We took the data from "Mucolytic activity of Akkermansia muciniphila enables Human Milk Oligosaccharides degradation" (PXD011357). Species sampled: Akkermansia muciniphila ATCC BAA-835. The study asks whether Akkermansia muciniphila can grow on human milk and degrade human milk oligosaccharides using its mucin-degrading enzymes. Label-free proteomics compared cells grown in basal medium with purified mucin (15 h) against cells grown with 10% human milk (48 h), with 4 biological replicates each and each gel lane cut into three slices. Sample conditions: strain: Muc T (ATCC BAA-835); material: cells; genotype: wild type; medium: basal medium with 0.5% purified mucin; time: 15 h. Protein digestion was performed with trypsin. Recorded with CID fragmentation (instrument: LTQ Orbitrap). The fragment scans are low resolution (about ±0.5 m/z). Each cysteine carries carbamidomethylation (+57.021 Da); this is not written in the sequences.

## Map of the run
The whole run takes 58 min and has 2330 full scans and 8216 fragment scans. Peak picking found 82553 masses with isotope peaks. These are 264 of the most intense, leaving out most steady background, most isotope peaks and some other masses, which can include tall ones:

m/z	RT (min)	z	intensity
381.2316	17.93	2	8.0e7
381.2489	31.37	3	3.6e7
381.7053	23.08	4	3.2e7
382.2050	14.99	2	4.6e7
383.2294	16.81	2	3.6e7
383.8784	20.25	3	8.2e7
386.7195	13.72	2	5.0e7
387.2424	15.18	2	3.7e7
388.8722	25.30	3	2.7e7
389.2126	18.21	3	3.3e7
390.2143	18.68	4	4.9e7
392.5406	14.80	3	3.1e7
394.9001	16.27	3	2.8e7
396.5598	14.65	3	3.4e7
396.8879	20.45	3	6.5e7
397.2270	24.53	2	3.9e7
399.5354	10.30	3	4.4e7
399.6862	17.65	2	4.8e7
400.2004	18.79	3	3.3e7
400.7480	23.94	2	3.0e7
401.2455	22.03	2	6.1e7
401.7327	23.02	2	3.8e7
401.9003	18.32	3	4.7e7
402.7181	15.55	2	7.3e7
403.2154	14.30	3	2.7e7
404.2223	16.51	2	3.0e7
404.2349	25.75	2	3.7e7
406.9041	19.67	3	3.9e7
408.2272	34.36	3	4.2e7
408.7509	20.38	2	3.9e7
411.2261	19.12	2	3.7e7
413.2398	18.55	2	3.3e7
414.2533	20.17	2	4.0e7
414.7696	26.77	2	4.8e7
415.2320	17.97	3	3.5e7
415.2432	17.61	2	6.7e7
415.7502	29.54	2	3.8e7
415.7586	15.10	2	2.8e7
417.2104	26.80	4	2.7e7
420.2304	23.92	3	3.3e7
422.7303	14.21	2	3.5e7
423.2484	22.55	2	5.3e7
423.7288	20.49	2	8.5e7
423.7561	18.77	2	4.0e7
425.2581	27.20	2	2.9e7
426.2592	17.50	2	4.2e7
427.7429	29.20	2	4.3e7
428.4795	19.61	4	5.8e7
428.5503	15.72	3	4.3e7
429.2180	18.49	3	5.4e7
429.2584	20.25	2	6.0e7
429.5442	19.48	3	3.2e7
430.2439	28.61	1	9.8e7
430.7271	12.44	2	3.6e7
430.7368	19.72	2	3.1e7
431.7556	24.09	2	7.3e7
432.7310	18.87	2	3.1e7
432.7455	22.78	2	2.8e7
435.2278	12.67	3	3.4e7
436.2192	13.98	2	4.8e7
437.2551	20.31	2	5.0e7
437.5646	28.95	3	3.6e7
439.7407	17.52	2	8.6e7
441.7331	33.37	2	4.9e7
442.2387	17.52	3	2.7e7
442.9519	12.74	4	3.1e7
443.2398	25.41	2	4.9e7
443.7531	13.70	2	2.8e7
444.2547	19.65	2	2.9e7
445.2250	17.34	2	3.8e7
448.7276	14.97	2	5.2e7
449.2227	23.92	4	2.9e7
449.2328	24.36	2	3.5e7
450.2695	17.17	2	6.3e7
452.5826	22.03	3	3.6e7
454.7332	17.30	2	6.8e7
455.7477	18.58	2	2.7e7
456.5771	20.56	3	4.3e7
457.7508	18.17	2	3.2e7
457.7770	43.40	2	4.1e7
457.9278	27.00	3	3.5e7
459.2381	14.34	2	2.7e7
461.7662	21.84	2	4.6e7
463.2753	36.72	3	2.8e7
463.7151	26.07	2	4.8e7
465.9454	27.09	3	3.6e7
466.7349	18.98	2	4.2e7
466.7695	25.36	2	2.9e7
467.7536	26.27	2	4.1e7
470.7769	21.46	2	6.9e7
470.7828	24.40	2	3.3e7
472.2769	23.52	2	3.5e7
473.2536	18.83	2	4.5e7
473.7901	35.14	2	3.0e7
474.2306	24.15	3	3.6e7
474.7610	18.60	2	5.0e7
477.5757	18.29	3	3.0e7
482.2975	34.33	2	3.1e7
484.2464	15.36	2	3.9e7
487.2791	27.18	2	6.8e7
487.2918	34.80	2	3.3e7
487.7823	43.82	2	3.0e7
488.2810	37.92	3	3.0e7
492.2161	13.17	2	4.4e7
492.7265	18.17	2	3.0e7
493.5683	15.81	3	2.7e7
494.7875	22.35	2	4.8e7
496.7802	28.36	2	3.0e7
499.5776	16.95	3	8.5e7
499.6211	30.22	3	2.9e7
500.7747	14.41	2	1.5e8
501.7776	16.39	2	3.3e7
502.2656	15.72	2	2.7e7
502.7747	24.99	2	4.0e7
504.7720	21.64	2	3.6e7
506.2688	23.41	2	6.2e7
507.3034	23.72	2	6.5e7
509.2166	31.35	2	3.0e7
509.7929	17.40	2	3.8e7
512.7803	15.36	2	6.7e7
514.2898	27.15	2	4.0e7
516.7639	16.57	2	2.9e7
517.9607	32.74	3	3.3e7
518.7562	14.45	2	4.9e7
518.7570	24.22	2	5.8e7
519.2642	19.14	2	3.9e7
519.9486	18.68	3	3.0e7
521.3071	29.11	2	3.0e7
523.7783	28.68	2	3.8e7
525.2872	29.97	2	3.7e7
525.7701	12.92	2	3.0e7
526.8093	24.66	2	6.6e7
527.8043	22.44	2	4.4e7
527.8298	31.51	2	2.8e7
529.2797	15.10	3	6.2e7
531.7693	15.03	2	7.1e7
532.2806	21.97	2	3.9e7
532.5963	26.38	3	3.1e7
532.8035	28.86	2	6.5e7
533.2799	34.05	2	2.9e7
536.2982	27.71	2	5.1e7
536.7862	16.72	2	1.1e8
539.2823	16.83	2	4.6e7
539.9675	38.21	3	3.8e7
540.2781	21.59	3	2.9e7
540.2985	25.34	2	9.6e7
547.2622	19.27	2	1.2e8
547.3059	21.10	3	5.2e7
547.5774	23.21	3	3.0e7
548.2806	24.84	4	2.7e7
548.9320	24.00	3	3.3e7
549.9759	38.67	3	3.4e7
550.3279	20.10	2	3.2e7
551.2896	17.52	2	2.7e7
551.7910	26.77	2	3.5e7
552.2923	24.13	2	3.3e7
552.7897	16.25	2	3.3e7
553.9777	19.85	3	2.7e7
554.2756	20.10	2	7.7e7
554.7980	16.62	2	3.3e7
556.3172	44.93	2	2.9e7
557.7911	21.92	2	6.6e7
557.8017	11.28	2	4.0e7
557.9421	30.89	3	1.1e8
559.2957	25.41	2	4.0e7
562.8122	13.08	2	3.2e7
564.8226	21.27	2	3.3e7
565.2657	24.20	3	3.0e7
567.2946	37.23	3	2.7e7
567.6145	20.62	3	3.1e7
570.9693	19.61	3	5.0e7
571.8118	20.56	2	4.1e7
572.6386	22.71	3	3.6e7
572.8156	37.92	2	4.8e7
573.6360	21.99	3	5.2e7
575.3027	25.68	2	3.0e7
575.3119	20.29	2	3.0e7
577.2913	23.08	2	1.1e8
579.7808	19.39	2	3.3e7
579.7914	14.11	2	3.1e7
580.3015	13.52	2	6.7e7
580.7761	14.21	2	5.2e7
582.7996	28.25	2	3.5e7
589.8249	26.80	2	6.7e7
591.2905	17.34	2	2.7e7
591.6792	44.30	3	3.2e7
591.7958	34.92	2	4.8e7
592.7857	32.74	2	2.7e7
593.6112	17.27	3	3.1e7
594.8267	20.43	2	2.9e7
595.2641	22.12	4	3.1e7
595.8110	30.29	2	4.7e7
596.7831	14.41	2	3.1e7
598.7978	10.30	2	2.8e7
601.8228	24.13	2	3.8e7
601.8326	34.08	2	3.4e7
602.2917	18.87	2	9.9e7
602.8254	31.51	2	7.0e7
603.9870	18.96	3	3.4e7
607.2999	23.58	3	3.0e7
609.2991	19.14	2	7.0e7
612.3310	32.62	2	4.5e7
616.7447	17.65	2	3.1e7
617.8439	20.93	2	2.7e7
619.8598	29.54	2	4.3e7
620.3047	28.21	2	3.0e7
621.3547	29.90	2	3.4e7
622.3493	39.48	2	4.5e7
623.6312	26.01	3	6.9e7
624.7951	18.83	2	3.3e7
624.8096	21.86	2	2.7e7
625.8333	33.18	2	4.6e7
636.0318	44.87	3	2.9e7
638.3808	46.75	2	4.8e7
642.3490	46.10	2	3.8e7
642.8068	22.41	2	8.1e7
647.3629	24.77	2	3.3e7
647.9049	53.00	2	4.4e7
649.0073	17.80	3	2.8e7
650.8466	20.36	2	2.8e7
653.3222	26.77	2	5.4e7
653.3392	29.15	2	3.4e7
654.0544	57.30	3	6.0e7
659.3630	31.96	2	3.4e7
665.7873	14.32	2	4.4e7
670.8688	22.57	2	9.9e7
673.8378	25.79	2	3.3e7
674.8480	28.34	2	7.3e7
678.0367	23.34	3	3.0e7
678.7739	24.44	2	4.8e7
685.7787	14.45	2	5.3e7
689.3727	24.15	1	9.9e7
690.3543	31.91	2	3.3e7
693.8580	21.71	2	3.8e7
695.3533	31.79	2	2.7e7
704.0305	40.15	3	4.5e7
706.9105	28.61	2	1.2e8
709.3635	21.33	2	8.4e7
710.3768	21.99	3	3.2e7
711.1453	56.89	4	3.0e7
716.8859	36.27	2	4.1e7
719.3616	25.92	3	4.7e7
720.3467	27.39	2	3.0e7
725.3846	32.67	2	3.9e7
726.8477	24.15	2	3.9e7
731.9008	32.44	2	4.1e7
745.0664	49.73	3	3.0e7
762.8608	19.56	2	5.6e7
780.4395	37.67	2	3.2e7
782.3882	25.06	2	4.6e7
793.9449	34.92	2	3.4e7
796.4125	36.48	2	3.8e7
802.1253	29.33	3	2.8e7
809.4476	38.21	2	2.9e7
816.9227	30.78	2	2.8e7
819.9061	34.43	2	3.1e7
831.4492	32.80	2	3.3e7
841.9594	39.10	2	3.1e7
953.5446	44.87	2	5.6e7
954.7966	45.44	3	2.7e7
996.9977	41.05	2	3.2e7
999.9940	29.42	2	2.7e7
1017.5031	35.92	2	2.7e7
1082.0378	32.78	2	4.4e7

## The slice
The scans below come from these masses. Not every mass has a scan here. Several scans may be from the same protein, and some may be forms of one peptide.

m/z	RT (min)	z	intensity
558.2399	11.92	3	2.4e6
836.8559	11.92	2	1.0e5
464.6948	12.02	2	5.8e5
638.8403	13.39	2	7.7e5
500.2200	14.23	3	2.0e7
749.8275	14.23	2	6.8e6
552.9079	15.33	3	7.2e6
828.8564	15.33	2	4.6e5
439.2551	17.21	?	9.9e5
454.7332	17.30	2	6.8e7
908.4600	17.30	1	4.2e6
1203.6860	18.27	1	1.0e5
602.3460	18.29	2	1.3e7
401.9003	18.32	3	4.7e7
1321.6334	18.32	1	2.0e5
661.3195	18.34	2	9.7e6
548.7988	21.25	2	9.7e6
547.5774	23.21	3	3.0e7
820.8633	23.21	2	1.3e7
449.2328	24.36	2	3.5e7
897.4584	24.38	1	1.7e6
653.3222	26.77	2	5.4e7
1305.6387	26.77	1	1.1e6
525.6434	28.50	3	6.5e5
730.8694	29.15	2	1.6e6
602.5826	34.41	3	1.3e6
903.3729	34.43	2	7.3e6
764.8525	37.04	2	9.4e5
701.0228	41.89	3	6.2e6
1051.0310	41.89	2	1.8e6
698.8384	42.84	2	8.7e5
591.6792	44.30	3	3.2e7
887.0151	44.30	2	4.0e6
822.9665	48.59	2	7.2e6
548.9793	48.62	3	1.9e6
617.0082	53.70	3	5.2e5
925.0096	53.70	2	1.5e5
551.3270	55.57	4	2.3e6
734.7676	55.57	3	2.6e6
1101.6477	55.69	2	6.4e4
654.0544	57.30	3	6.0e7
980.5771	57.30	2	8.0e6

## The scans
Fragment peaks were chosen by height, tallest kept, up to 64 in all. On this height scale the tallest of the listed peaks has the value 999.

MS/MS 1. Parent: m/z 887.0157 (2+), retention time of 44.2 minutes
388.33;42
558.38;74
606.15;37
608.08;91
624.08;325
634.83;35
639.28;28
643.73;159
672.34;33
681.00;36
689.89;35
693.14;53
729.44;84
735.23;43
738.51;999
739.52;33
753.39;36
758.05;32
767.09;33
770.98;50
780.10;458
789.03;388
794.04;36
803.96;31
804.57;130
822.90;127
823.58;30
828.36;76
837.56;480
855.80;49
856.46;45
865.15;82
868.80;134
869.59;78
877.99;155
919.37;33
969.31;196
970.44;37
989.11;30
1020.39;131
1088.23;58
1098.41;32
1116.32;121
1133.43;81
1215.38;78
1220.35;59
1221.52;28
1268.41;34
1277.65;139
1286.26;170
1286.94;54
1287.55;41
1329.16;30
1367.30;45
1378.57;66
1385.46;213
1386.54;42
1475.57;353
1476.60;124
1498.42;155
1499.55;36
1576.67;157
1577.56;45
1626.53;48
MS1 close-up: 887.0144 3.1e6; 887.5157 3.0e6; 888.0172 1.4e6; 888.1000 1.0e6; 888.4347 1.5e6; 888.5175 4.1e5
Top candidate: VPTPTGSLTDFVAVLKK
How sure: very high
Source protein: Glyceraldehyde-3-phosphate dehydrogenase (Amuc_1417, B2UKW7)
Peak assignments:
y8: 919.37
y9: 1020.39
y10: 1133.43
y12: 1277.65
y13: 1378.57
y13^2: 689.89
y14: 1475.57
y14^2: 738.51
y15: 1576.67
y15^2: 789.03
y16^2: 837.56
b8: 753.39
b10: 969.31
b11: 1116.32
b12: 1215.38
b13: 1286.26
b14: 1385.46
b15: 1498.42
b16: 1626.53
y14-H2O^2: 729.44
b8-H2O: 735.23
b11-H2O: 1098.41
b13-H2O: 1268.41
precursor-H2O^2: 877.99
b10 isotope: 970.44
b14 isotope: 1386.54
y14 isotope: 1476.60
b15 isotope: 1499.55
y15 isotope: 1577.56

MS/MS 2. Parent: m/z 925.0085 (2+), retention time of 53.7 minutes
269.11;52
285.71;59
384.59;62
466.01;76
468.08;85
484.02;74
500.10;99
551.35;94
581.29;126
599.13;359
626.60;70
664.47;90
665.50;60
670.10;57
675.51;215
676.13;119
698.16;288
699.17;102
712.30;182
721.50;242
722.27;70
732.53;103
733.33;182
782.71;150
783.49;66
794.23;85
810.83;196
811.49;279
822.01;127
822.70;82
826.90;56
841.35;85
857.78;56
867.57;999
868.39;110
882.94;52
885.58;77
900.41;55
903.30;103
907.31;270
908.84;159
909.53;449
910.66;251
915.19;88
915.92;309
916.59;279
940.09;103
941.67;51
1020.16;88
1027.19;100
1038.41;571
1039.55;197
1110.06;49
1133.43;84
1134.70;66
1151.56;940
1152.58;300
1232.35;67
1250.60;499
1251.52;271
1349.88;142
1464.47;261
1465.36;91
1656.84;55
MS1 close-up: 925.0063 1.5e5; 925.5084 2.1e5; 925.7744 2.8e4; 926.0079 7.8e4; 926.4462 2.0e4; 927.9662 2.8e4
Top candidate: DLGVDVVLESTGLFTKR
How sure: very high
Source protein: Glyceraldehyde-3-phosphate dehydrogenase (Amuc_1417, B2UKW7)
Peak assignments:
y4: 551.35
y5: 664.47
y6: 721.50
y8: 909.53
y9: 1038.41
y10: 1151.56
y11: 1250.60
y12: 1349.88
y12^2: 675.51
y13: 1464.47
y13^2: 733.33
y14^2: 782.71
y15^2: 810.83
y16^2: 867.57
b5: 500.10
b6: 599.13
b7: 698.16
b8: 811.49
b10: 1027.19
y10-NH3: 1134.70
b6-H2O: 581.29
b16-H2O: 1656.84
a7: 670.10
precursor-H2O^2: 915.92
b7 isotope: 699.17
y8 isotope: 910.66
y9 isotope: 1039.55
y10 isotope: 1152.58
y11 isotope: 1251.52
y13 isotope: 1465.36

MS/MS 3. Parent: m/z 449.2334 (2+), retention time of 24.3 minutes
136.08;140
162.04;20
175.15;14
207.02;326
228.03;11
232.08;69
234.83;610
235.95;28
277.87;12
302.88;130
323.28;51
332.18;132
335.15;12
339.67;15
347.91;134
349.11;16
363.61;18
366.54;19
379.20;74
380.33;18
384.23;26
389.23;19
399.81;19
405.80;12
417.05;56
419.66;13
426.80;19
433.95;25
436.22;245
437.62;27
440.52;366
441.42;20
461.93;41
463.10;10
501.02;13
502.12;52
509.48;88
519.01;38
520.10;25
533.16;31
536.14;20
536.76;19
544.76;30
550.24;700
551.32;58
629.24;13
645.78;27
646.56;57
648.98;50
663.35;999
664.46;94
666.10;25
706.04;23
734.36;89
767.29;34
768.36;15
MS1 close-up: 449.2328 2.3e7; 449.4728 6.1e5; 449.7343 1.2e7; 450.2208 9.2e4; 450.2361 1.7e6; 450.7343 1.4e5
Top candidate: YAINGFGR
How sure: very high
Source protein: Glyceraldehyde-3-phosphate dehydrogenase (Amuc_1417, B2UKW7)
Peak assignments:
y2: 232.08
y3: 379.20
y4: 436.22
y5: 550.24
y6: 663.35
y6^2: 332.18
y7: 734.36
y5-NH3: 533.16
b5-NH3: 502.12
a2: 207.02
precursor-H2O^2: 440.52
y3 isotope: 380.33
y5 isotope: 551.32
y6 isotope: 664.46

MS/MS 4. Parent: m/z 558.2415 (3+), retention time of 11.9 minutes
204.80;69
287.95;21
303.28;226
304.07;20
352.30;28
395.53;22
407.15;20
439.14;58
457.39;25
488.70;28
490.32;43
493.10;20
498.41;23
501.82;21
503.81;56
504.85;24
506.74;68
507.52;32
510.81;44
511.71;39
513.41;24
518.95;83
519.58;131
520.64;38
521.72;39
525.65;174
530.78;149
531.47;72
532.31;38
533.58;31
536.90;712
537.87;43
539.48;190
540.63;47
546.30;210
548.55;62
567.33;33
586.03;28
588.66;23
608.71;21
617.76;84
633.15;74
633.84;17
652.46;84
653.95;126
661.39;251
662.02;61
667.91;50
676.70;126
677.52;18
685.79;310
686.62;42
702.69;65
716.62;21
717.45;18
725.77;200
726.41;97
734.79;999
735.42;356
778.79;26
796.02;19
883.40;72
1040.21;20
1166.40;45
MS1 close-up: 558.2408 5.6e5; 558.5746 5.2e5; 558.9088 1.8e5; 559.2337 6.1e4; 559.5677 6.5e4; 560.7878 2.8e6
Top candidate: GM(+15.99)M(+15.99)STIHSYTNDQR
How sure: very high
Source protein: Glyceraldehyde-3-phosphate dehydrogenase (Amuc_1417, B2UKW7)
Peak assignments:
y2: 303.28
y5: 633.15
y7: 883.40
y8^2: 510.81
y9^2: 567.33
y10^2: 617.76
y11^2: 661.39
y12^2: 734.79
y13^3: 539.48
b7^2: 395.53
b12^2: 685.79
y11-H2O^2: 652.46
y12-H2O^2: 725.77
b12-H2O^2: 676.70

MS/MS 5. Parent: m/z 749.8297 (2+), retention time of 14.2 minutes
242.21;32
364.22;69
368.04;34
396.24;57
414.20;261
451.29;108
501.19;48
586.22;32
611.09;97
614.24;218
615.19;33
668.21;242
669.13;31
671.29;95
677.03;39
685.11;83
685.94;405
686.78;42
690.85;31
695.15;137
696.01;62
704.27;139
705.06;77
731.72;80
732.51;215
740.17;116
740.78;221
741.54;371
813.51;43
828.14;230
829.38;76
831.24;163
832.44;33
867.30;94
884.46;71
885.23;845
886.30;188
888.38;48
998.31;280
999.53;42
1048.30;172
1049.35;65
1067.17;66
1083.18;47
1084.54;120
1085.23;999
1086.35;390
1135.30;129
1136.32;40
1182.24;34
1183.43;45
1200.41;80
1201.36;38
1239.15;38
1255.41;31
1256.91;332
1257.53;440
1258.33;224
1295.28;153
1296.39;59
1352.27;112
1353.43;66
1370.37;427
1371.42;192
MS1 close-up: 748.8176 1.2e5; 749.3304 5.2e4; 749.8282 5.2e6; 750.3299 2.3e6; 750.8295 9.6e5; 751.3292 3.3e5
Top candidate: KLGDSLGCGCSCGK
How sure: very high
Source protein: Glyceraldehyde-3-phosphate dehydrogenase (Amuc_1417, B2UKW7)
Peak assignments:
y3: 364.22
y4: 451.29
y5: 611.09
y6: 668.21
y7: 828.14
y8: 885.23
y9: 998.31
y10: 1085.23
y11: 1200.41
y12: 1257.53
y13: 1370.37
y13^2: 685.94
b2: 242.21
b4: 414.20
b5: 501.19
b6: 614.24
b7: 671.29
b8: 831.24
b9: 888.38
b10: 1048.30
b11: 1135.30
b12: 1295.28
b13: 1352.27
y8-H2O: 867.30
y10-H2O: 1067.17
y11-H2O: 1182.24
b4-H2O: 396.24
a6: 586.22
precursor-H2O^2: 740.78
precursor-NH3^2: 741.54
b6 isotope: 615.19
y6 isotope: 669.13
b8 isotope: 832.44
y8 isotope: 886.30
b10 isotope: 1049.35
y10 isotope: 1086.35
b11 isotope: 1136.32
y11 isotope: 1201.36
b12 isotope: 1296.39
y13 isotope: 1371.42

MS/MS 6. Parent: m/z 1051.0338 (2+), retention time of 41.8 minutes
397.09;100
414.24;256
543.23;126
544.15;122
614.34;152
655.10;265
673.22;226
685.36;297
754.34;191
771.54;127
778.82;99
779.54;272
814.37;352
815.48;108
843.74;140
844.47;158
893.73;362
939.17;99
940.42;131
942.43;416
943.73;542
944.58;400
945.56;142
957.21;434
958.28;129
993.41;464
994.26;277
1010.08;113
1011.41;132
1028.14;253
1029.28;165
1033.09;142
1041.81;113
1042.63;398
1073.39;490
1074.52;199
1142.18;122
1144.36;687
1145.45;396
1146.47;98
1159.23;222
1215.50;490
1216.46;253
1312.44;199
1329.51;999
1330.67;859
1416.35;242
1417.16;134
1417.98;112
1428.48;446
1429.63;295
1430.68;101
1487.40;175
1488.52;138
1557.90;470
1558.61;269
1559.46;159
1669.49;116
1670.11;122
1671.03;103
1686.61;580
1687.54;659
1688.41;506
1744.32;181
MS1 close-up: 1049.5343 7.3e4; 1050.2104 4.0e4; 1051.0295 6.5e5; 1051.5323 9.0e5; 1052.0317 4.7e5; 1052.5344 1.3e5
Top candidate: DVTVEEVNAAMKEAAEGPLK
How sure: very high
Source protein: Glyceraldehyde-3-phosphate dehydrogenase (Amuc_1417, B2UKW7)
Peak assignments:
y4: 414.24
y5: 543.23
y6: 614.34
y7: 685.36
y8: 814.37
y9: 942.43
y10: 1073.39
y11: 1144.36
y12: 1215.50
y13: 1329.51
y14: 1428.48
y15: 1557.90
y16: 1686.61
y16^2: 843.74
y17^2: 893.73
y18^2: 943.73
y19^2: 993.41
b6: 673.22
b9: 957.21
b10: 1028.14
b11: 1159.23
b13: 1416.35
b14: 1487.40
b15: 1558.61
b16: 1687.54
y13-NH3: 1312.44
b6-H2O: 655.10
b7-H2O: 754.34
b9-H2O: 939.17
b9-NH3: 940.42
b10-NH3: 1011.41
b4-H2O or y4-NH3: 397.09
b16-H2O or y16-NH3: 1669.49
precursor-H2O^2: 1041.81
y8 isotope: 815.48
b9 isotope: 958.28
b10 isotope: 1029.28
y10 isotope: 1074.52
y11 isotope: 1145.45
y12 isotope: 1216.46
y13 isotope: 1330.67
b13 isotope: 1417.16
y14 isotope: 1429.63
b14 isotope: 1488.52
b15 isotope: 1559.46
b16 isotope: 1688.41

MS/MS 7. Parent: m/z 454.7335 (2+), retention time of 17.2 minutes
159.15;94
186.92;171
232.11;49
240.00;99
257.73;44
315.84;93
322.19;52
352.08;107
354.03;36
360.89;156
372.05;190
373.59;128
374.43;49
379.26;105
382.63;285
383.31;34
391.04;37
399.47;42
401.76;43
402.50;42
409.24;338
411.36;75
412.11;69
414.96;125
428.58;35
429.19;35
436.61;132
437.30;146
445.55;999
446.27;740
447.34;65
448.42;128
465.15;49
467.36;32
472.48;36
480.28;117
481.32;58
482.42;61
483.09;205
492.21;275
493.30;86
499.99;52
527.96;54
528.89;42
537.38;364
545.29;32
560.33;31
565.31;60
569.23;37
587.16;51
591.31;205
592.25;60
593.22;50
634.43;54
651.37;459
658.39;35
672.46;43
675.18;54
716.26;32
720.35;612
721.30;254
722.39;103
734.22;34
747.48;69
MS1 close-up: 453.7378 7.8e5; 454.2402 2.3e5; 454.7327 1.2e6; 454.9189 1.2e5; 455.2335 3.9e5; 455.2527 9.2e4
Top candidate: GSLNGASFR
How sure: very high
Source protein: Glyceraldehyde-3-phosphate dehydrogenase (Amuc_1417, B2UKW7)
Peak assignments:
y2: 322.19
y3: 409.24
y4: 480.28
y5: 537.38
y6: 651.37
y7^2: 382.63
b5: 429.19
y7-NH3: 747.48
b5-NH3: 412.11
b7-H2O: 569.23
b8-H2O: 716.26
precursor-H2O^2: 445.55

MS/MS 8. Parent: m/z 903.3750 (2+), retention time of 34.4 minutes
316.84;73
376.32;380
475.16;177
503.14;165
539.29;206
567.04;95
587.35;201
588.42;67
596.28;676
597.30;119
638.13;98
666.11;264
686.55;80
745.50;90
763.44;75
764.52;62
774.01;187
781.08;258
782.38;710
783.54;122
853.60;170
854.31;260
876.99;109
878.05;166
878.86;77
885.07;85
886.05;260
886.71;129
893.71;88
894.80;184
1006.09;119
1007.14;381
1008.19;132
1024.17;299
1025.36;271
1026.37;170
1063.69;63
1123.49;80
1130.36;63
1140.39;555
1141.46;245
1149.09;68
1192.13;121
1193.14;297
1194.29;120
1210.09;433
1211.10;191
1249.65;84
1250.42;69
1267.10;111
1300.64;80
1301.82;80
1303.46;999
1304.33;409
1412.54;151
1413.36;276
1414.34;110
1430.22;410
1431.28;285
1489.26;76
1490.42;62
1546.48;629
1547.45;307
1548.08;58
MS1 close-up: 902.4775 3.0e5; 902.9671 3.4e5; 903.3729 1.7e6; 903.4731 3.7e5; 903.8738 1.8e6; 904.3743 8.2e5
Top candidate: VCGWYDNEWGYSNR
How sure: very high
Source protein: Glyceraldehyde-3-phosphate dehydrogenase (Amuc_1417, B2UKW7)
Peak assignments:
y3: 376.32
y4: 539.29
y5: 596.28
y6: 782.38
y9: 1140.39
y10: 1303.46
y11^2: 745.50
y12: 1546.48
y12^2: 774.01
b3: 316.84
b4: 503.14
b5: 666.11
b6: 781.08
b8: 1024.17
b9: 1210.09
b11: 1430.22
b6-H2O: 763.44
b11-H2O: 1412.54
b11-NH3: 1413.36
a4: 475.16
a5: 638.13
y5 isotope: 597.30
y6 isotope: 783.54
y9 isotope: 1141.46
b9 isotope: 1211.10
y10 isotope: 1304.33
b11-NH3 isotope: 1414.34
b11 isotope: 1431.28
y12 isotope: 1547.45

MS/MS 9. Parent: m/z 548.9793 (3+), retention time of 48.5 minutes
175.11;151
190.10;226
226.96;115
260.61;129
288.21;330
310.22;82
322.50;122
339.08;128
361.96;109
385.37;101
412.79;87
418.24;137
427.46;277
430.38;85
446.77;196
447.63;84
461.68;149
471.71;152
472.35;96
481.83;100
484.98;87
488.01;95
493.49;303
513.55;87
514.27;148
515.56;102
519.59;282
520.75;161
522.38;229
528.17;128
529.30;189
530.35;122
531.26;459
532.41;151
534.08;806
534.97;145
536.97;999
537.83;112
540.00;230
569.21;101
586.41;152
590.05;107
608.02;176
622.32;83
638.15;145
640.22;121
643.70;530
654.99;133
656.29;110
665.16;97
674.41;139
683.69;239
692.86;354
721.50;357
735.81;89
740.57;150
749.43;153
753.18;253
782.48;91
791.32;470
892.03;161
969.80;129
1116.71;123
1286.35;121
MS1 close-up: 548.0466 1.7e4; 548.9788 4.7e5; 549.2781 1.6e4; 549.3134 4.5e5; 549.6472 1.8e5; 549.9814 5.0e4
Compared with scan 1, this peptide measures about 128.10 Da lighter. Recurring here: that scan's b8 and b13. Shifted by that mass, divided by the ion's charge: that scan's y8 to 791.32 (y7 here), y14^2 to 674.41 (y13^2 here).
Top candidate: VPTPTGSLTDFVAVLK
How sure: very high
Source protein: Glyceraldehyde-3-phosphate dehydrogenase (Amuc_1417, B2UKW7)
Peak assignments:
y4: 430.38
y5: 529.30
y7: 791.32
y8^2: 446.77
y13^2: 674.41
b7: 640.22
b8: 753.18
b9^2: 427.46
b10^2: 484.98
b12^2: 608.02
b13: 1286.35
b13^2: 643.70

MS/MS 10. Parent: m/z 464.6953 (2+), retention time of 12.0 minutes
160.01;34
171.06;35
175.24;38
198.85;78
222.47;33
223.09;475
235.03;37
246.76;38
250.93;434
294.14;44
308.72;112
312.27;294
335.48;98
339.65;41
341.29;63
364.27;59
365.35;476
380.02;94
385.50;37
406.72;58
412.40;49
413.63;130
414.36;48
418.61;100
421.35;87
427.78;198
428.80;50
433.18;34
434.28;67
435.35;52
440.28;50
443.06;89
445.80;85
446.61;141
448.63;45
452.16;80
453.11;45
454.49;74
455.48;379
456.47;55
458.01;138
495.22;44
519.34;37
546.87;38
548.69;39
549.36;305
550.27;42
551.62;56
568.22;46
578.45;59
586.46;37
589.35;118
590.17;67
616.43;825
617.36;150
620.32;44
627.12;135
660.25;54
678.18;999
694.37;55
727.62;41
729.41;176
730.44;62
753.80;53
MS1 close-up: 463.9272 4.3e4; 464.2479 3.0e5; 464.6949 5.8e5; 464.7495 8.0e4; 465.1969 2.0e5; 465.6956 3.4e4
Top candidate: SYEDVCR
How sure: very high
Source protein: Serine/threonine protein kinase (Amuc_0589, B2UPE9)
Peak assignments:
y3: 434.28
y4: 549.36
y5: 678.18
y6^2: 421.35
b2: 250.93
b3: 380.02
b4: 495.22
y5-H2O: 660.25
a2: 223.09
precursor-H2O^2: 455.48
y4 isotope: 550.27

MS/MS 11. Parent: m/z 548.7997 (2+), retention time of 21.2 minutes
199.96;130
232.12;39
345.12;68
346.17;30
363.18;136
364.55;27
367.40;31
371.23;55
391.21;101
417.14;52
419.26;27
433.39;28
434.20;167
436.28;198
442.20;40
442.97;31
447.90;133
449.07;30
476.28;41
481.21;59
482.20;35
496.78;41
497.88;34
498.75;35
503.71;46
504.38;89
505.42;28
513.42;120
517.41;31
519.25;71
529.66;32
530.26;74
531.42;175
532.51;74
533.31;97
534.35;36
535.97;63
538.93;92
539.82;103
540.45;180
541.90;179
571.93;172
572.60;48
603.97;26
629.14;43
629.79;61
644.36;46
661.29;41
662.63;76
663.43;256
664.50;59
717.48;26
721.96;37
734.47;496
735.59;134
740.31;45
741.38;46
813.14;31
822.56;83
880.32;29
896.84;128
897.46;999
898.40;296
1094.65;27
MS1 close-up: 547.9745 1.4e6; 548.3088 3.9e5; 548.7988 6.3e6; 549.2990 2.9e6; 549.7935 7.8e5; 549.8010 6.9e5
Against scan 3, the neutral mass is about 199.13 Da heavier. Recurring here: that scan's y2, y4, y6 and y7.
Top candidate: AKYAINGFGR
How sure: very high
Source protein: Glyceraldehyde-3-phosphate dehydrogenase (Amuc_1417, B2UKW7)
Peak assignments:
y2: 232.12
y4: 436.28
y6: 663.43
y7: 734.47
y8: 897.46
y9^2: 513.42
b3: 363.18
b4: 434.20
b6: 661.29
y4-NH3: 419.26
y5-NH3: 533.31
b3-H2O: 345.12
b4-NH3: 417.14
b5-NH3: 530.26
b6-NH3: 644.36
precursor-H2O^2: 539.82
y5-NH3 isotope: 534.35
y6 isotope: 664.50
y7 isotope: 735.59
y8 isotope: 898.40

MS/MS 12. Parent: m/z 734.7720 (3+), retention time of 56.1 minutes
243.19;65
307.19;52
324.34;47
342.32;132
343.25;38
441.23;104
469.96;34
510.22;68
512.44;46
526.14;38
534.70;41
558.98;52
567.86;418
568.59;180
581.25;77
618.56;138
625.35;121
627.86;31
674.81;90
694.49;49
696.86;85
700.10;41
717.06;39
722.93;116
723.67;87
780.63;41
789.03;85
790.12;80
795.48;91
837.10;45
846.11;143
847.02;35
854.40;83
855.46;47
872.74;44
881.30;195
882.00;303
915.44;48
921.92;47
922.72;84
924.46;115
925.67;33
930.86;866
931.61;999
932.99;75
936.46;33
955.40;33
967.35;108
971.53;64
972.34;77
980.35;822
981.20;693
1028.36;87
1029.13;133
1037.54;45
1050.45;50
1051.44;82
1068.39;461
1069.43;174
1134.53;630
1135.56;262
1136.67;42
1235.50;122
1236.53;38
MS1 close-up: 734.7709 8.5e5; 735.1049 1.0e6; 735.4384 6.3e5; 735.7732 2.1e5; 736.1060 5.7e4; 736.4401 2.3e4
Top candidate: NKVVAINDLTPIETIAHLLK
How sure: very high
Source protein: Glyceraldehyde-3-phosphate dehydrogenase (Amuc_1417, B2UKW7)
Peak assignments:
y4: 510.22
y5: 581.25
y6: 694.49
y7: 795.48
y8: 924.46
y9: 1037.54
y10: 1134.53
y10^2: 567.86
y11: 1235.50
y11^2: 618.56
y12^2: 674.81
y15^2: 846.11
y16^2: 882.00
y17^2: 930.86
y18^2: 980.35
y19^3: 696.86
b3: 342.32
b4: 441.23
b6: 625.35
b8: 854.40
b9: 967.35
b10: 1068.39
b10^2: 534.70
b17^2: 915.44
b19^2: 1028.36
b10-H2O: 1050.45
b8 isotope: 855.46
b10 isotope: 1069.43
y10 isotope: 1135.56
y11 isotope: 1236.53

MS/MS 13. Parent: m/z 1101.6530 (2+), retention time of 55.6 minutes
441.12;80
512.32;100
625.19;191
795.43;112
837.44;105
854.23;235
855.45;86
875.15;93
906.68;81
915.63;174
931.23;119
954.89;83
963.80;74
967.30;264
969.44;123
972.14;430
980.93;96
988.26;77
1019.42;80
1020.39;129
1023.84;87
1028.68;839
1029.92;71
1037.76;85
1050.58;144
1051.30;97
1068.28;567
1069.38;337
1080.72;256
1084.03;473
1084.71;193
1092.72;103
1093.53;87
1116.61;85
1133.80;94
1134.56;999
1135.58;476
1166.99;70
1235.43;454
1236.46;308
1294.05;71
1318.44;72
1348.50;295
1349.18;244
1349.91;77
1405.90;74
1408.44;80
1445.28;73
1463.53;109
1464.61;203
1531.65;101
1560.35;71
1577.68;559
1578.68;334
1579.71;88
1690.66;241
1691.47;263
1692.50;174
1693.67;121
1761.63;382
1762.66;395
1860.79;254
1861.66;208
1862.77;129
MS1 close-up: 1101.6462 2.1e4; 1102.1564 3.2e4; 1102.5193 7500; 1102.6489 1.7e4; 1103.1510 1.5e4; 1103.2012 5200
Same neutral mass as scan 12, in a different charge state and at about the same time. Shared peaks include scan 12's b6, b8, b9, b10, b19^2, y7, y10 and y11.
Top candidate: NKVVAINDLTPIETIAHLLK
How sure: very high
Source protein: Glyceraldehyde-3-phosphate dehydrogenase (Amuc_1417, B2UKW7)
Peak assignments:
y7: 795.43
y10: 1134.56
y11: 1235.43
y12: 1348.50
y13: 1463.53
y14: 1577.68
y15: 1690.66
y16: 1761.63
y17: 1860.79
b4: 441.12
b5: 512.32
b6: 625.19
b8: 854.23
b9: 967.30
b10: 1068.28
b18^2: 972.14
b19^2: 1028.68
y9-H2O: 1019.42
y9-NH3: 1020.39
b10-NH3: 1051.30
precursor-H2O^2: 1092.72
b10 isotope: 1069.38
y10 isotope: 1135.58
y11 isotope: 1236.46
y14 isotope: 1578.68
y15 isotope: 1691.47
y16 isotope: 1762.66
y17 isotope: 1861.66

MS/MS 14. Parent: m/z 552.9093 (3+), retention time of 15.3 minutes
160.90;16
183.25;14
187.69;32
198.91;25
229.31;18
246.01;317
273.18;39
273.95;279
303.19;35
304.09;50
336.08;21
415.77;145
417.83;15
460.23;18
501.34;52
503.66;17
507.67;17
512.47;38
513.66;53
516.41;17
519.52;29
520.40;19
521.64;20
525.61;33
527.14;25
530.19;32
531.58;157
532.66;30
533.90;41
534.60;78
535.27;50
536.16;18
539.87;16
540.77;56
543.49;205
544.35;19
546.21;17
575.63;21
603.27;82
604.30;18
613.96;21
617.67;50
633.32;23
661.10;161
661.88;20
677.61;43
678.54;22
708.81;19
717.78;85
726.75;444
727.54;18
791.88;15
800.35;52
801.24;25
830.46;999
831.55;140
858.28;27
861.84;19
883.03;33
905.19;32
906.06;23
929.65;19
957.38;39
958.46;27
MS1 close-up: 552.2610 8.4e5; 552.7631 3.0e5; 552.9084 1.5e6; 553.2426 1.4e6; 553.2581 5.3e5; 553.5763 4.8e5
Against scan 4, the neutral mass is about 16.00 Da lighter. The peaks in common include scan 4's y2, y5 and y11^2. Moved by the same mass, divided by the ion's charge: scan 4's y12^2 to 726.75.
Top candidate: GM(+15.99)MSTIHSYTNDQR
How sure: high
Source protein: Glyceraldehyde-3-phosphate dehydrogenase (Amuc_1417, B2UKW7)
Peak assignments:
y2: 303.19
y5: 633.32
y11^2: 661.10
y12^2: 726.75
y13^2: 800.35
b3: 336.08
y12-H2O^2: 717.78

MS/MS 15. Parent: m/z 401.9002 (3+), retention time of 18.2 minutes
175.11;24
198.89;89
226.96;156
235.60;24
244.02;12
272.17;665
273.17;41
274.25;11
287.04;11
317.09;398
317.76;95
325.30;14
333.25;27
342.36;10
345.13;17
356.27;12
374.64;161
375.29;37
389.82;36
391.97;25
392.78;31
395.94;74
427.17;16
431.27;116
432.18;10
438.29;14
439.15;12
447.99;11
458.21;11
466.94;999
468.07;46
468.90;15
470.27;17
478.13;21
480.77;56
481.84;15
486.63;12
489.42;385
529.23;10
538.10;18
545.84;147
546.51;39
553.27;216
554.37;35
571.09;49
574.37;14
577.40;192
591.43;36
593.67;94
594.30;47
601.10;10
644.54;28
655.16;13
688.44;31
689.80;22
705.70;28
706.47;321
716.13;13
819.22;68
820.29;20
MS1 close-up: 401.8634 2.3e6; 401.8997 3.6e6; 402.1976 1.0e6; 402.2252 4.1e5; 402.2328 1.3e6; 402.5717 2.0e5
Top candidate: ILDLPHKDPR
How sure: very high
Source protein: Glyceraldehyde-3-phosphate dehydrogenase (Amuc_1417, B2UKW7)
Peak assignments:
y1: 175.11
y2: 272.17
y6^2: 375.29
y8^2: 489.42
y9^2: 545.84
b2: 226.96
b8^2: 466.94
y5-H2O^2: 317.76

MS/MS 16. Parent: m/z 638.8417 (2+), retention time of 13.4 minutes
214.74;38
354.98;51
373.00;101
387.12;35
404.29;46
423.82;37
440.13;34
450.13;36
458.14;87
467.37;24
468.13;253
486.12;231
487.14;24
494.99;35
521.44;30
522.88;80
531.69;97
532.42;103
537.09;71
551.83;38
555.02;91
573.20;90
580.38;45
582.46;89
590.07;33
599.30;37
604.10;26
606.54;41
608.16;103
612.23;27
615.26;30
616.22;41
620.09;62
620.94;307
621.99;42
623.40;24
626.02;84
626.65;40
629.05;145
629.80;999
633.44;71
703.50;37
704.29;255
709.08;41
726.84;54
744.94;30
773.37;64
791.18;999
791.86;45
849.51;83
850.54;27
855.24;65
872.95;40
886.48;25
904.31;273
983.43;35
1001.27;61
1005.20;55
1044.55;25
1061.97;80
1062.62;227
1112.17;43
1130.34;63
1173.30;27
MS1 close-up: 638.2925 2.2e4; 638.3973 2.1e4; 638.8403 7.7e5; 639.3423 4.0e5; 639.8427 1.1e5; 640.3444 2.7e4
Top candidate: LTGTISATQQEK
How sure: very high
Source protein: Serine/threonine protein kinase (Amuc_0589, B2UPE9)
Peak assignments:
y3: 404.29
y6: 704.29
y7: 791.18
y8: 904.31
y10: 1062.62
y10^2: 531.69
y11^2: 582.46
b4: 373.00
b5: 486.12
b6: 573.20
b10: 1001.27
b11: 1130.34
y5-H2O: 615.26
y7-H2O: 773.37
y8-H2O: 886.48
y10-H2O: 1044.55
b4-H2O: 354.98
b5-H2O: 468.13
b6-H2O: 555.02
b9-H2O: 855.24
b10-H2O: 983.43
a5: 458.14
precursor-H2O^2: 629.80
b5 isotope: 487.14

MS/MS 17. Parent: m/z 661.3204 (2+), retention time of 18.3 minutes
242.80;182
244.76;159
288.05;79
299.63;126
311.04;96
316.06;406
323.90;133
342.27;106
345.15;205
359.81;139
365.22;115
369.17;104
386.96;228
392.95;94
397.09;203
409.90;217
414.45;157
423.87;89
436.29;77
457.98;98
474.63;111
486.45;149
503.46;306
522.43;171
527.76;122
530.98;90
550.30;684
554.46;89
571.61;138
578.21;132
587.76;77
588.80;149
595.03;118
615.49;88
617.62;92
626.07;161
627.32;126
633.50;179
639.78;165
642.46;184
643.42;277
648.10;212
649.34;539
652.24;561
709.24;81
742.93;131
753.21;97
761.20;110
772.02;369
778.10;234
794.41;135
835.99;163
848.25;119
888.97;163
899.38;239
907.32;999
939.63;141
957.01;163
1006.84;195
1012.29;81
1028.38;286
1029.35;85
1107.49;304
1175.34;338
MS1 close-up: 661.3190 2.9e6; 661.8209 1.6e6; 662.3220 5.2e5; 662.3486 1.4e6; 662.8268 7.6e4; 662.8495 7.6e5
Relative to scan 6, this peptide measures about 779.43 Da lighter. Shared peaks include that scan's b10. Moved by the same mass: scan 6's y11 to 365.22 (y3 here), y12 to 436.29 (y4 here), y13 to 550.30 (y5 here), y14 to 649.34 (y6 here), y15 to 778.10 (y7 here).
Top candidate: DVTVEEVNAAM(+15.99)K
How sure: very high
Source protein: Glyceraldehyde-3-phosphate dehydrogenase (Amuc_1417, B2UKW7)
Peak assignments:
y3: 365.22
y4: 436.29
y5: 550.30
y6: 649.34
y7: 778.10
y8: 907.32
y9^2: 503.46
y10: 1107.49
y10^2: 554.46
b3: 316.06
b7: 772.02
b10: 1028.38
b11: 1175.34
b4-H2O: 397.09
a3: 288.05
precursor-H2O^2: 652.24
b10 isotope: 1029.35

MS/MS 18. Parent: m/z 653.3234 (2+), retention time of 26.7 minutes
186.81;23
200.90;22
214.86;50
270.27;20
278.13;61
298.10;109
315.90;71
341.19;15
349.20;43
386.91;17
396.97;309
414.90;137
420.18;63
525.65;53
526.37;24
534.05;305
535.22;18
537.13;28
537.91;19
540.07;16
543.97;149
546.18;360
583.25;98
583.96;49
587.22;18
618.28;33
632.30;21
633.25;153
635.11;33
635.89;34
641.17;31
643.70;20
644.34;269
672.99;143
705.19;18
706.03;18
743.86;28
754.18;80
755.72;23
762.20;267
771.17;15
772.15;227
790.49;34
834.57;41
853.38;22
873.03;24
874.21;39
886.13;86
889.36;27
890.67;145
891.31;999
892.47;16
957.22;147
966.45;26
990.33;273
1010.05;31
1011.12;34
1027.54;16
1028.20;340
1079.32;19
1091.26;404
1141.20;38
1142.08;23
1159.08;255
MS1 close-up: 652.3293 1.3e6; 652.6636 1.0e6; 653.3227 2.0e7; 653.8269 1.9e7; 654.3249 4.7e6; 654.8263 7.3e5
Against scan 17, the neutral mass is about 15.99 Da lighter. The peaks in common include scan 17's b3, b7 and b10. Moved by the same mass: scan 17's b11 to 1159.08, y3 to 349.20, y4 to 420.18, y5 to 534.05, y6 to 633.25.
Top candidate: DVTVEEVNAAMK
How sure: very high
Source protein: Glyceraldehyde-3-phosphate dehydrogenase (Amuc_1417, B2UKW7)
Peak assignments:
y2: 278.13
y3: 349.20
y4: 420.18
y5: 534.05
y6: 633.25
y7: 762.20
y8: 891.31
y9: 990.33
y10: 1091.26
y10^2: 546.18
b2: 214.86
b3: 315.90
b4: 414.90
b5: 543.97
b6: 672.99
b7: 772.15
b8: 886.13
b9: 957.22
b10: 1028.20
b11: 1159.08
y8-NH3: 874.21
b3-H2O: 298.10
b4-H2O: 396.97
b7-H2O: 754.18
b10-NH3: 1011.12
b11-H2O: 1141.20
a2: 186.81
precursor-H2O^2: 644.34
y5 isotope: 535.22
y8 isotope: 892.47
b11-H2O isotope: 1142.08

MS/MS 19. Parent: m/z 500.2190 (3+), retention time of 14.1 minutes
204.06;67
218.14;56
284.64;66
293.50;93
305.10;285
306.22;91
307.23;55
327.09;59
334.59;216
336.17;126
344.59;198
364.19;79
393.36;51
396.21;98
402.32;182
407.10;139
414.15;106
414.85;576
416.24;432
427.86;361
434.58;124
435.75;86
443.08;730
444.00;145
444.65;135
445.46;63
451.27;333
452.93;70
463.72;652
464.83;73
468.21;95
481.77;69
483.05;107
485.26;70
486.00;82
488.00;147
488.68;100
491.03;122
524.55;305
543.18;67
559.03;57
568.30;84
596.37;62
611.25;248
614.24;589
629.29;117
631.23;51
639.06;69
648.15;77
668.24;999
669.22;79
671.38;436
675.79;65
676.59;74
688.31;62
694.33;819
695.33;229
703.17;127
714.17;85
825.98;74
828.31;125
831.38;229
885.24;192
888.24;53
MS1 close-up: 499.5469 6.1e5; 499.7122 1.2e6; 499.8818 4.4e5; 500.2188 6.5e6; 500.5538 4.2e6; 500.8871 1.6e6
Same neutral mass as scan 5, at another charge and at about the same time. Shared peaks include that scan's b7, b8, y3, y4, y5, y6, y7 and y8.
Top candidate: KLGDSLGCGCSCGK
How sure: very high
Source protein: Glyceraldehyde-3-phosphate dehydrogenase (Amuc_1417, B2UKW7)
Peak assignments:
y2: 204.06
y3: 364.19
y4: 451.27
y5: 611.25
y6: 668.24
y6^2: 334.59
y7: 828.31
y7^2: 414.85
y8: 885.24
y8^2: 443.08
y10^2: 543.18
y12^2: 629.29
b4: 414.15
b6: 614.24
b7: 671.38
b7^2: 336.17
b8: 831.38
b8^2: 416.24
b9^2: 444.65
b10^2: 524.55
b11^2: 568.30
b4-H2O: 396.21
b6-H2O: 596.37
y6 isotope: 669.22

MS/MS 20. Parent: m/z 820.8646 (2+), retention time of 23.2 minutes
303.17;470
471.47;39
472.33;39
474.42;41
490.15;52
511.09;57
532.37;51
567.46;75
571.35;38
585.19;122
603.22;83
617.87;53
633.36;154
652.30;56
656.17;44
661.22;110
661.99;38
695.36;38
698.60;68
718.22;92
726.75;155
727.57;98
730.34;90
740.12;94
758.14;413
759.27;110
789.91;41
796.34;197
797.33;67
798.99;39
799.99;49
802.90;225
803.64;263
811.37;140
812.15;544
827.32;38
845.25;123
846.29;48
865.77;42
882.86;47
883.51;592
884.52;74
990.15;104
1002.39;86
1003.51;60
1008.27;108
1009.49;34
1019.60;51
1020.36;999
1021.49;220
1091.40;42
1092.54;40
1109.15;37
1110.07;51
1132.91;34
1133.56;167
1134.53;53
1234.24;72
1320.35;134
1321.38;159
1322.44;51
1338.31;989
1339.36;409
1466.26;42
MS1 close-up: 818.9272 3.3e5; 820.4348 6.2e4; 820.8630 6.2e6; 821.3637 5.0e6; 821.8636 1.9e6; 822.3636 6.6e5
Against scan 14, this peptide measures about 15.99 Da lighter. Recurring here: that scan's y2, y5 and y12^2.
Top candidate: GMMSTIHSYTNDQR
How sure: very high
Source protein: Glyceraldehyde-3-phosphate dehydrogenase (Amuc_1417, B2UKW7)
Peak assignments:
y2: 303.17
y4: 532.37
y5: 633.36
y6: 796.34
y7: 883.51
y8: 1020.36
y9: 1133.56
y9^2: 567.46
y10^2: 617.87
y12^2: 726.75
b7: 758.14
b8: 845.25
b9: 1008.27
b12: 1338.31
y8-H2O: 1002.39
b5-H2O: 490.15
b6-H2O: 603.22
b7-H2O: 740.12
b8-H2O: 827.32
b9-H2O: 990.15
b10-H2O: 1091.40
b12-H2O: 1320.35
a7: 730.34
y11 or b12-NH3: 1321.38
precursor-H2O^2: 812.15
b7 isotope: 759.27
y6 isotope: 797.33
b8 isotope: 846.29
y7 isotope: 884.52
y8-H2O isotope: 1003.51
y8 isotope: 1021.49
y9 isotope: 1134.53
b12 isotope: 1339.36

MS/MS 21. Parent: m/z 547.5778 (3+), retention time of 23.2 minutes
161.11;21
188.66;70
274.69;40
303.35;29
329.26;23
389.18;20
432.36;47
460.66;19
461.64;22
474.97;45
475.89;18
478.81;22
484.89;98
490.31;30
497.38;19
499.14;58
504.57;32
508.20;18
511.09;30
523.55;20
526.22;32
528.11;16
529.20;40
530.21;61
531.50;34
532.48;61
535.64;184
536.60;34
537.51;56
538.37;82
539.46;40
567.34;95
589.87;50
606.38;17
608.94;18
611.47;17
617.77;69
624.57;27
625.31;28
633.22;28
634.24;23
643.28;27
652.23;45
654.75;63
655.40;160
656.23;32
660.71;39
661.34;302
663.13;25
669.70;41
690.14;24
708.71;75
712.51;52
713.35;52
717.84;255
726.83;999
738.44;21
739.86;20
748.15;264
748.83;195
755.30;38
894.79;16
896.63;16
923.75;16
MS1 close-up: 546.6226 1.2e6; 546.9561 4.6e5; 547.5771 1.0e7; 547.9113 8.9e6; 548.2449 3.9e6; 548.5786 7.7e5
Same neutral mass as scan 20, at another charge and at about the same time. Recurring here: that scan's y5, y9^2, y10^2 and y12^2.
Top candidate: GMMSTIHSYTNDQR
How sure: very high
Source protein: Glyceraldehyde-3-phosphate dehydrogenase (Amuc_1417, B2UKW7)
Peak assignments:
y5: 633.22
y9^2: 567.34
y10^2: 617.77
y11^2: 661.34
y12^2: 726.83
y12^3: 484.89
b5: 508.20
y12-H2O^2: 717.84
b4-H2O: 389.18
a2: 161.11

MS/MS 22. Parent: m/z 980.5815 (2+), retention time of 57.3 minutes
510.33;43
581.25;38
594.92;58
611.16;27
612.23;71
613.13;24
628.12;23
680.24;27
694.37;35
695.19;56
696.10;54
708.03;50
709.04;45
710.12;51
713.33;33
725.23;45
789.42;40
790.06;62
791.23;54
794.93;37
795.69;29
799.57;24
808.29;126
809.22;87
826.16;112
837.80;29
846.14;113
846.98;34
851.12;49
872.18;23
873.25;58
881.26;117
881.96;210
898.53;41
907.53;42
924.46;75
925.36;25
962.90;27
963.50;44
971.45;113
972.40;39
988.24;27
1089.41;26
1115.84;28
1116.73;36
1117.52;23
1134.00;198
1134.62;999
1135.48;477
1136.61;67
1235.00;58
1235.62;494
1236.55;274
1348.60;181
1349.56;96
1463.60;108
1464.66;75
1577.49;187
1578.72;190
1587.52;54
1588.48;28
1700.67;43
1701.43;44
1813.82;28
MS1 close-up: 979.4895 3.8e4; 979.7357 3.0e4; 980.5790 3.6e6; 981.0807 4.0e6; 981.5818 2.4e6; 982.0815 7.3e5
Relative to scan 13, the neutral mass is about 242.14 Da lighter. Recurring here: that scan's y10, y11, y12, y13 and y14. Moved by the same mass: that scan's b8 to 612.23 (b6 here), b9 to 725.23 (b7 here), b10 to 826.16 (b8 here).
Top candidate: VVAINDLTPIETIAHLLK
How sure: very high
Source protein: Glyceraldehyde-3-phosphate dehydrogenase (Amuc_1417, B2UKW7)
Peak assignments:
y5: 581.25
y6: 694.37
y8: 924.46
y10: 1134.62
y11: 1235.62
y12: 1348.60
y13: 1463.60
y14: 1577.49
y14^2: 789.42
y15^2: 846.14
y16^2: 881.96
b6: 612.23
b7: 725.23
b8: 826.16
b16: 1700.67
b17: 1813.82
b8-H2O: 808.29
precursor-H2O^2: 971.45
b6 isotope: 613.13
y8 isotope: 925.36
y10 isotope: 1135.48
y11 isotope: 1236.55
y12 isotope: 1349.56
y13 isotope: 1464.66

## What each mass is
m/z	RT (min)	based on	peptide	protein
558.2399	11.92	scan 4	GM(+15.99)M(+15.99)STIHSYTNDQR	Glyceraldehyde-3-phosphate dehydrogenase (B2UKW7)
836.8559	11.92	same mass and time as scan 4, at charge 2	GM(+15.99)M(+15.99)STIHSYTNDQR	Glyceraldehyde-3-phosphate dehydrogenase (B2UKW7)
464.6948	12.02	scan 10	SYEDVCR	Serine/threonine protein kinase (B2UPE9)
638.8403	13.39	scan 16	LTGTISATQQEK	Serine/threonine protein kinase (B2UPE9)
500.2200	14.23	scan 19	KLGDSLGCGCSCGK	Glyceraldehyde-3-phosphate dehydrogenase (B2UKW7)
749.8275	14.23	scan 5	KLGDSLGCGCSCGK	Glyceraldehyde-3-phosphate dehydrogenase (B2UKW7)
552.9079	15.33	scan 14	GM(+15.99)MSTIHSYTNDQR	Glyceraldehyde-3-phosphate dehydrogenase (B2UKW7)
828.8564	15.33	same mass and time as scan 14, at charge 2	GM(+15.99)MSTIHSYTNDQR	Glyceraldehyde-3-phosphate dehydrogenase (B2UKW7)
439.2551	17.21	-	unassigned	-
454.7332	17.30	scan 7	GSLNGASFR	Glyceraldehyde-3-phosphate dehydrogenase (B2UKW7)
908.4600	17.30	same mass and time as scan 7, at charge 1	GSLNGASFR	Glyceraldehyde-3-phosphate dehydrogenase (B2UKW7)
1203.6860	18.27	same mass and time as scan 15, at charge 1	ILDLPHKDPR	Glyceraldehyde-3-phosphate dehydrogenase (B2UKW7)
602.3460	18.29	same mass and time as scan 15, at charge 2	ILDLPHKDPR	Glyceraldehyde-3-phosphate dehydrogenase (B2UKW7)
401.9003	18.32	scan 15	ILDLPHKDPR	Glyceraldehyde-3-phosphate dehydrogenase (B2UKW7)
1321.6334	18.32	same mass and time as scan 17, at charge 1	DVTVEEVNAAM(+15.99)K	Glyceraldehyde-3-phosphate dehydrogenase (B2UKW7)
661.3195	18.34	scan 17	DVTVEEVNAAM(+15.99)K	Glyceraldehyde-3-phosphate dehydrogenase (B2UKW7)
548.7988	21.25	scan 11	AKYAINGFGR	Glyceraldehyde-3-phosphate dehydrogenase (B2UKW7)
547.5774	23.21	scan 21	GMMSTIHSYTNDQR	Glyceraldehyde-3-phosphate dehydrogenase (B2UKW7)
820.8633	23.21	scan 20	GMMSTIHSYTNDQR	Glyceraldehyde-3-phosphate dehydrogenase (B2UKW7)
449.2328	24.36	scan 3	YAINGFGR	Glyceraldehyde-3-phosphate dehydrogenase (B2UKW7)
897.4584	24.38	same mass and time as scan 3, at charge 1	YAINGFGR	Glyceraldehyde-3-phosphate dehydrogenase (B2UKW7)
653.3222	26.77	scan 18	DVTVEEVNAAMK	Glyceraldehyde-3-phosphate dehydrogenase (B2UKW7)
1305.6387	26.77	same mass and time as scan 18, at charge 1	DVTVEEVNAAMK	Glyceraldehyde-3-phosphate dehydrogenase (B2UKW7)
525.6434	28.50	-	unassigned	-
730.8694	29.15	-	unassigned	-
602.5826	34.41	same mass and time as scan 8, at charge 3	VCGWYDNEWGYSNR	Glyceraldehyde-3-phosphate dehydrogenase (B2UKW7)
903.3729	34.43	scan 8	VCGWYDNEWGYSNR	Glyceraldehyde-3-phosphate dehydrogenase (B2UKW7)
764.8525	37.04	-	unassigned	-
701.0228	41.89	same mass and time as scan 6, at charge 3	DVTVEEVNAAMKEAAEGPLK	Glyceraldehyde-3-phosphate dehydrogenase (B2UKW7)
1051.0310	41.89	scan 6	DVTVEEVNAAMKEAAEGPLK	Glyceraldehyde-3-phosphate dehydrogenase (B2UKW7)
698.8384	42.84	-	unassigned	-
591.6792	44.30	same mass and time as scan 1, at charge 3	VPTPTGSLTDFVAVLKK	Glyceraldehyde-3-phosphate dehydrogenase (B2UKW7)
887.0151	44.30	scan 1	VPTPTGSLTDFVAVLKK	Glyceraldehyde-3-phosphate dehydrogenase (B2UKW7)
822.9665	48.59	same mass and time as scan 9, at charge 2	VPTPTGSLTDFVAVLK	Glyceraldehyde-3-phosphate dehydrogenase (B2UKW7)
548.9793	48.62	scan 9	VPTPTGSLTDFVAVLK	Glyceraldehyde-3-phosphate dehydrogenase (B2UKW7)
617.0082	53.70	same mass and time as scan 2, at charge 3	DLGVDVVLESTGLFTKR	Glyceraldehyde-3-phosphate dehydrogenase (B2UKW7)
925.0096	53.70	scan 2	DLGVDVVLESTGLFTKR	Glyceraldehyde-3-phosphate dehydrogenase (B2UKW7)
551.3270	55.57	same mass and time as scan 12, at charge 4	NKVVAINDLTPIETIAHLLK	Glyceraldehyde-3-phosphate dehydrogenase (B2UKW7)
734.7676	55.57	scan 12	NKVVAINDLTPIETIAHLLK	Glyceraldehyde-3-phosphate dehydrogenase (B2UKW7)
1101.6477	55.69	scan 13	NKVVAINDLTPIETIAHLLK	Glyceraldehyde-3-phosphate dehydrogenase (B2UKW7)
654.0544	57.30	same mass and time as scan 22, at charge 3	VVAINDLTPIETIAHLLK	Glyceraldehyde-3-phosphate dehydrogenase (B2UKW7)
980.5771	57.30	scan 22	VVAINDLTPIETIAHLLK	Glyceraldehyde-3-phosphate dehydrogenase (B2UKW7)

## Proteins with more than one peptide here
- Scans 1, 2, 3, 4, 5, 6, 7, 8, 9, 11, 12, 13, 14, 15, 17, 18, 19, 20, 21 and 22: 14 peptides of Glyceraldehyde-3-phosphate dehydrogenase (Amuc_1417, B2UKW7). These scans cover residues 2-11, 26-45, 86-102, 172-195, 224-269, 308-321 and 328-341 of its 341 residues.
- Scans 10 and 16: 2 peptides of Serine/threonine protein kinase (Amuc_0589, B2UPE9). These scans cover residues 665-671 and 815-826 of its 860 residues.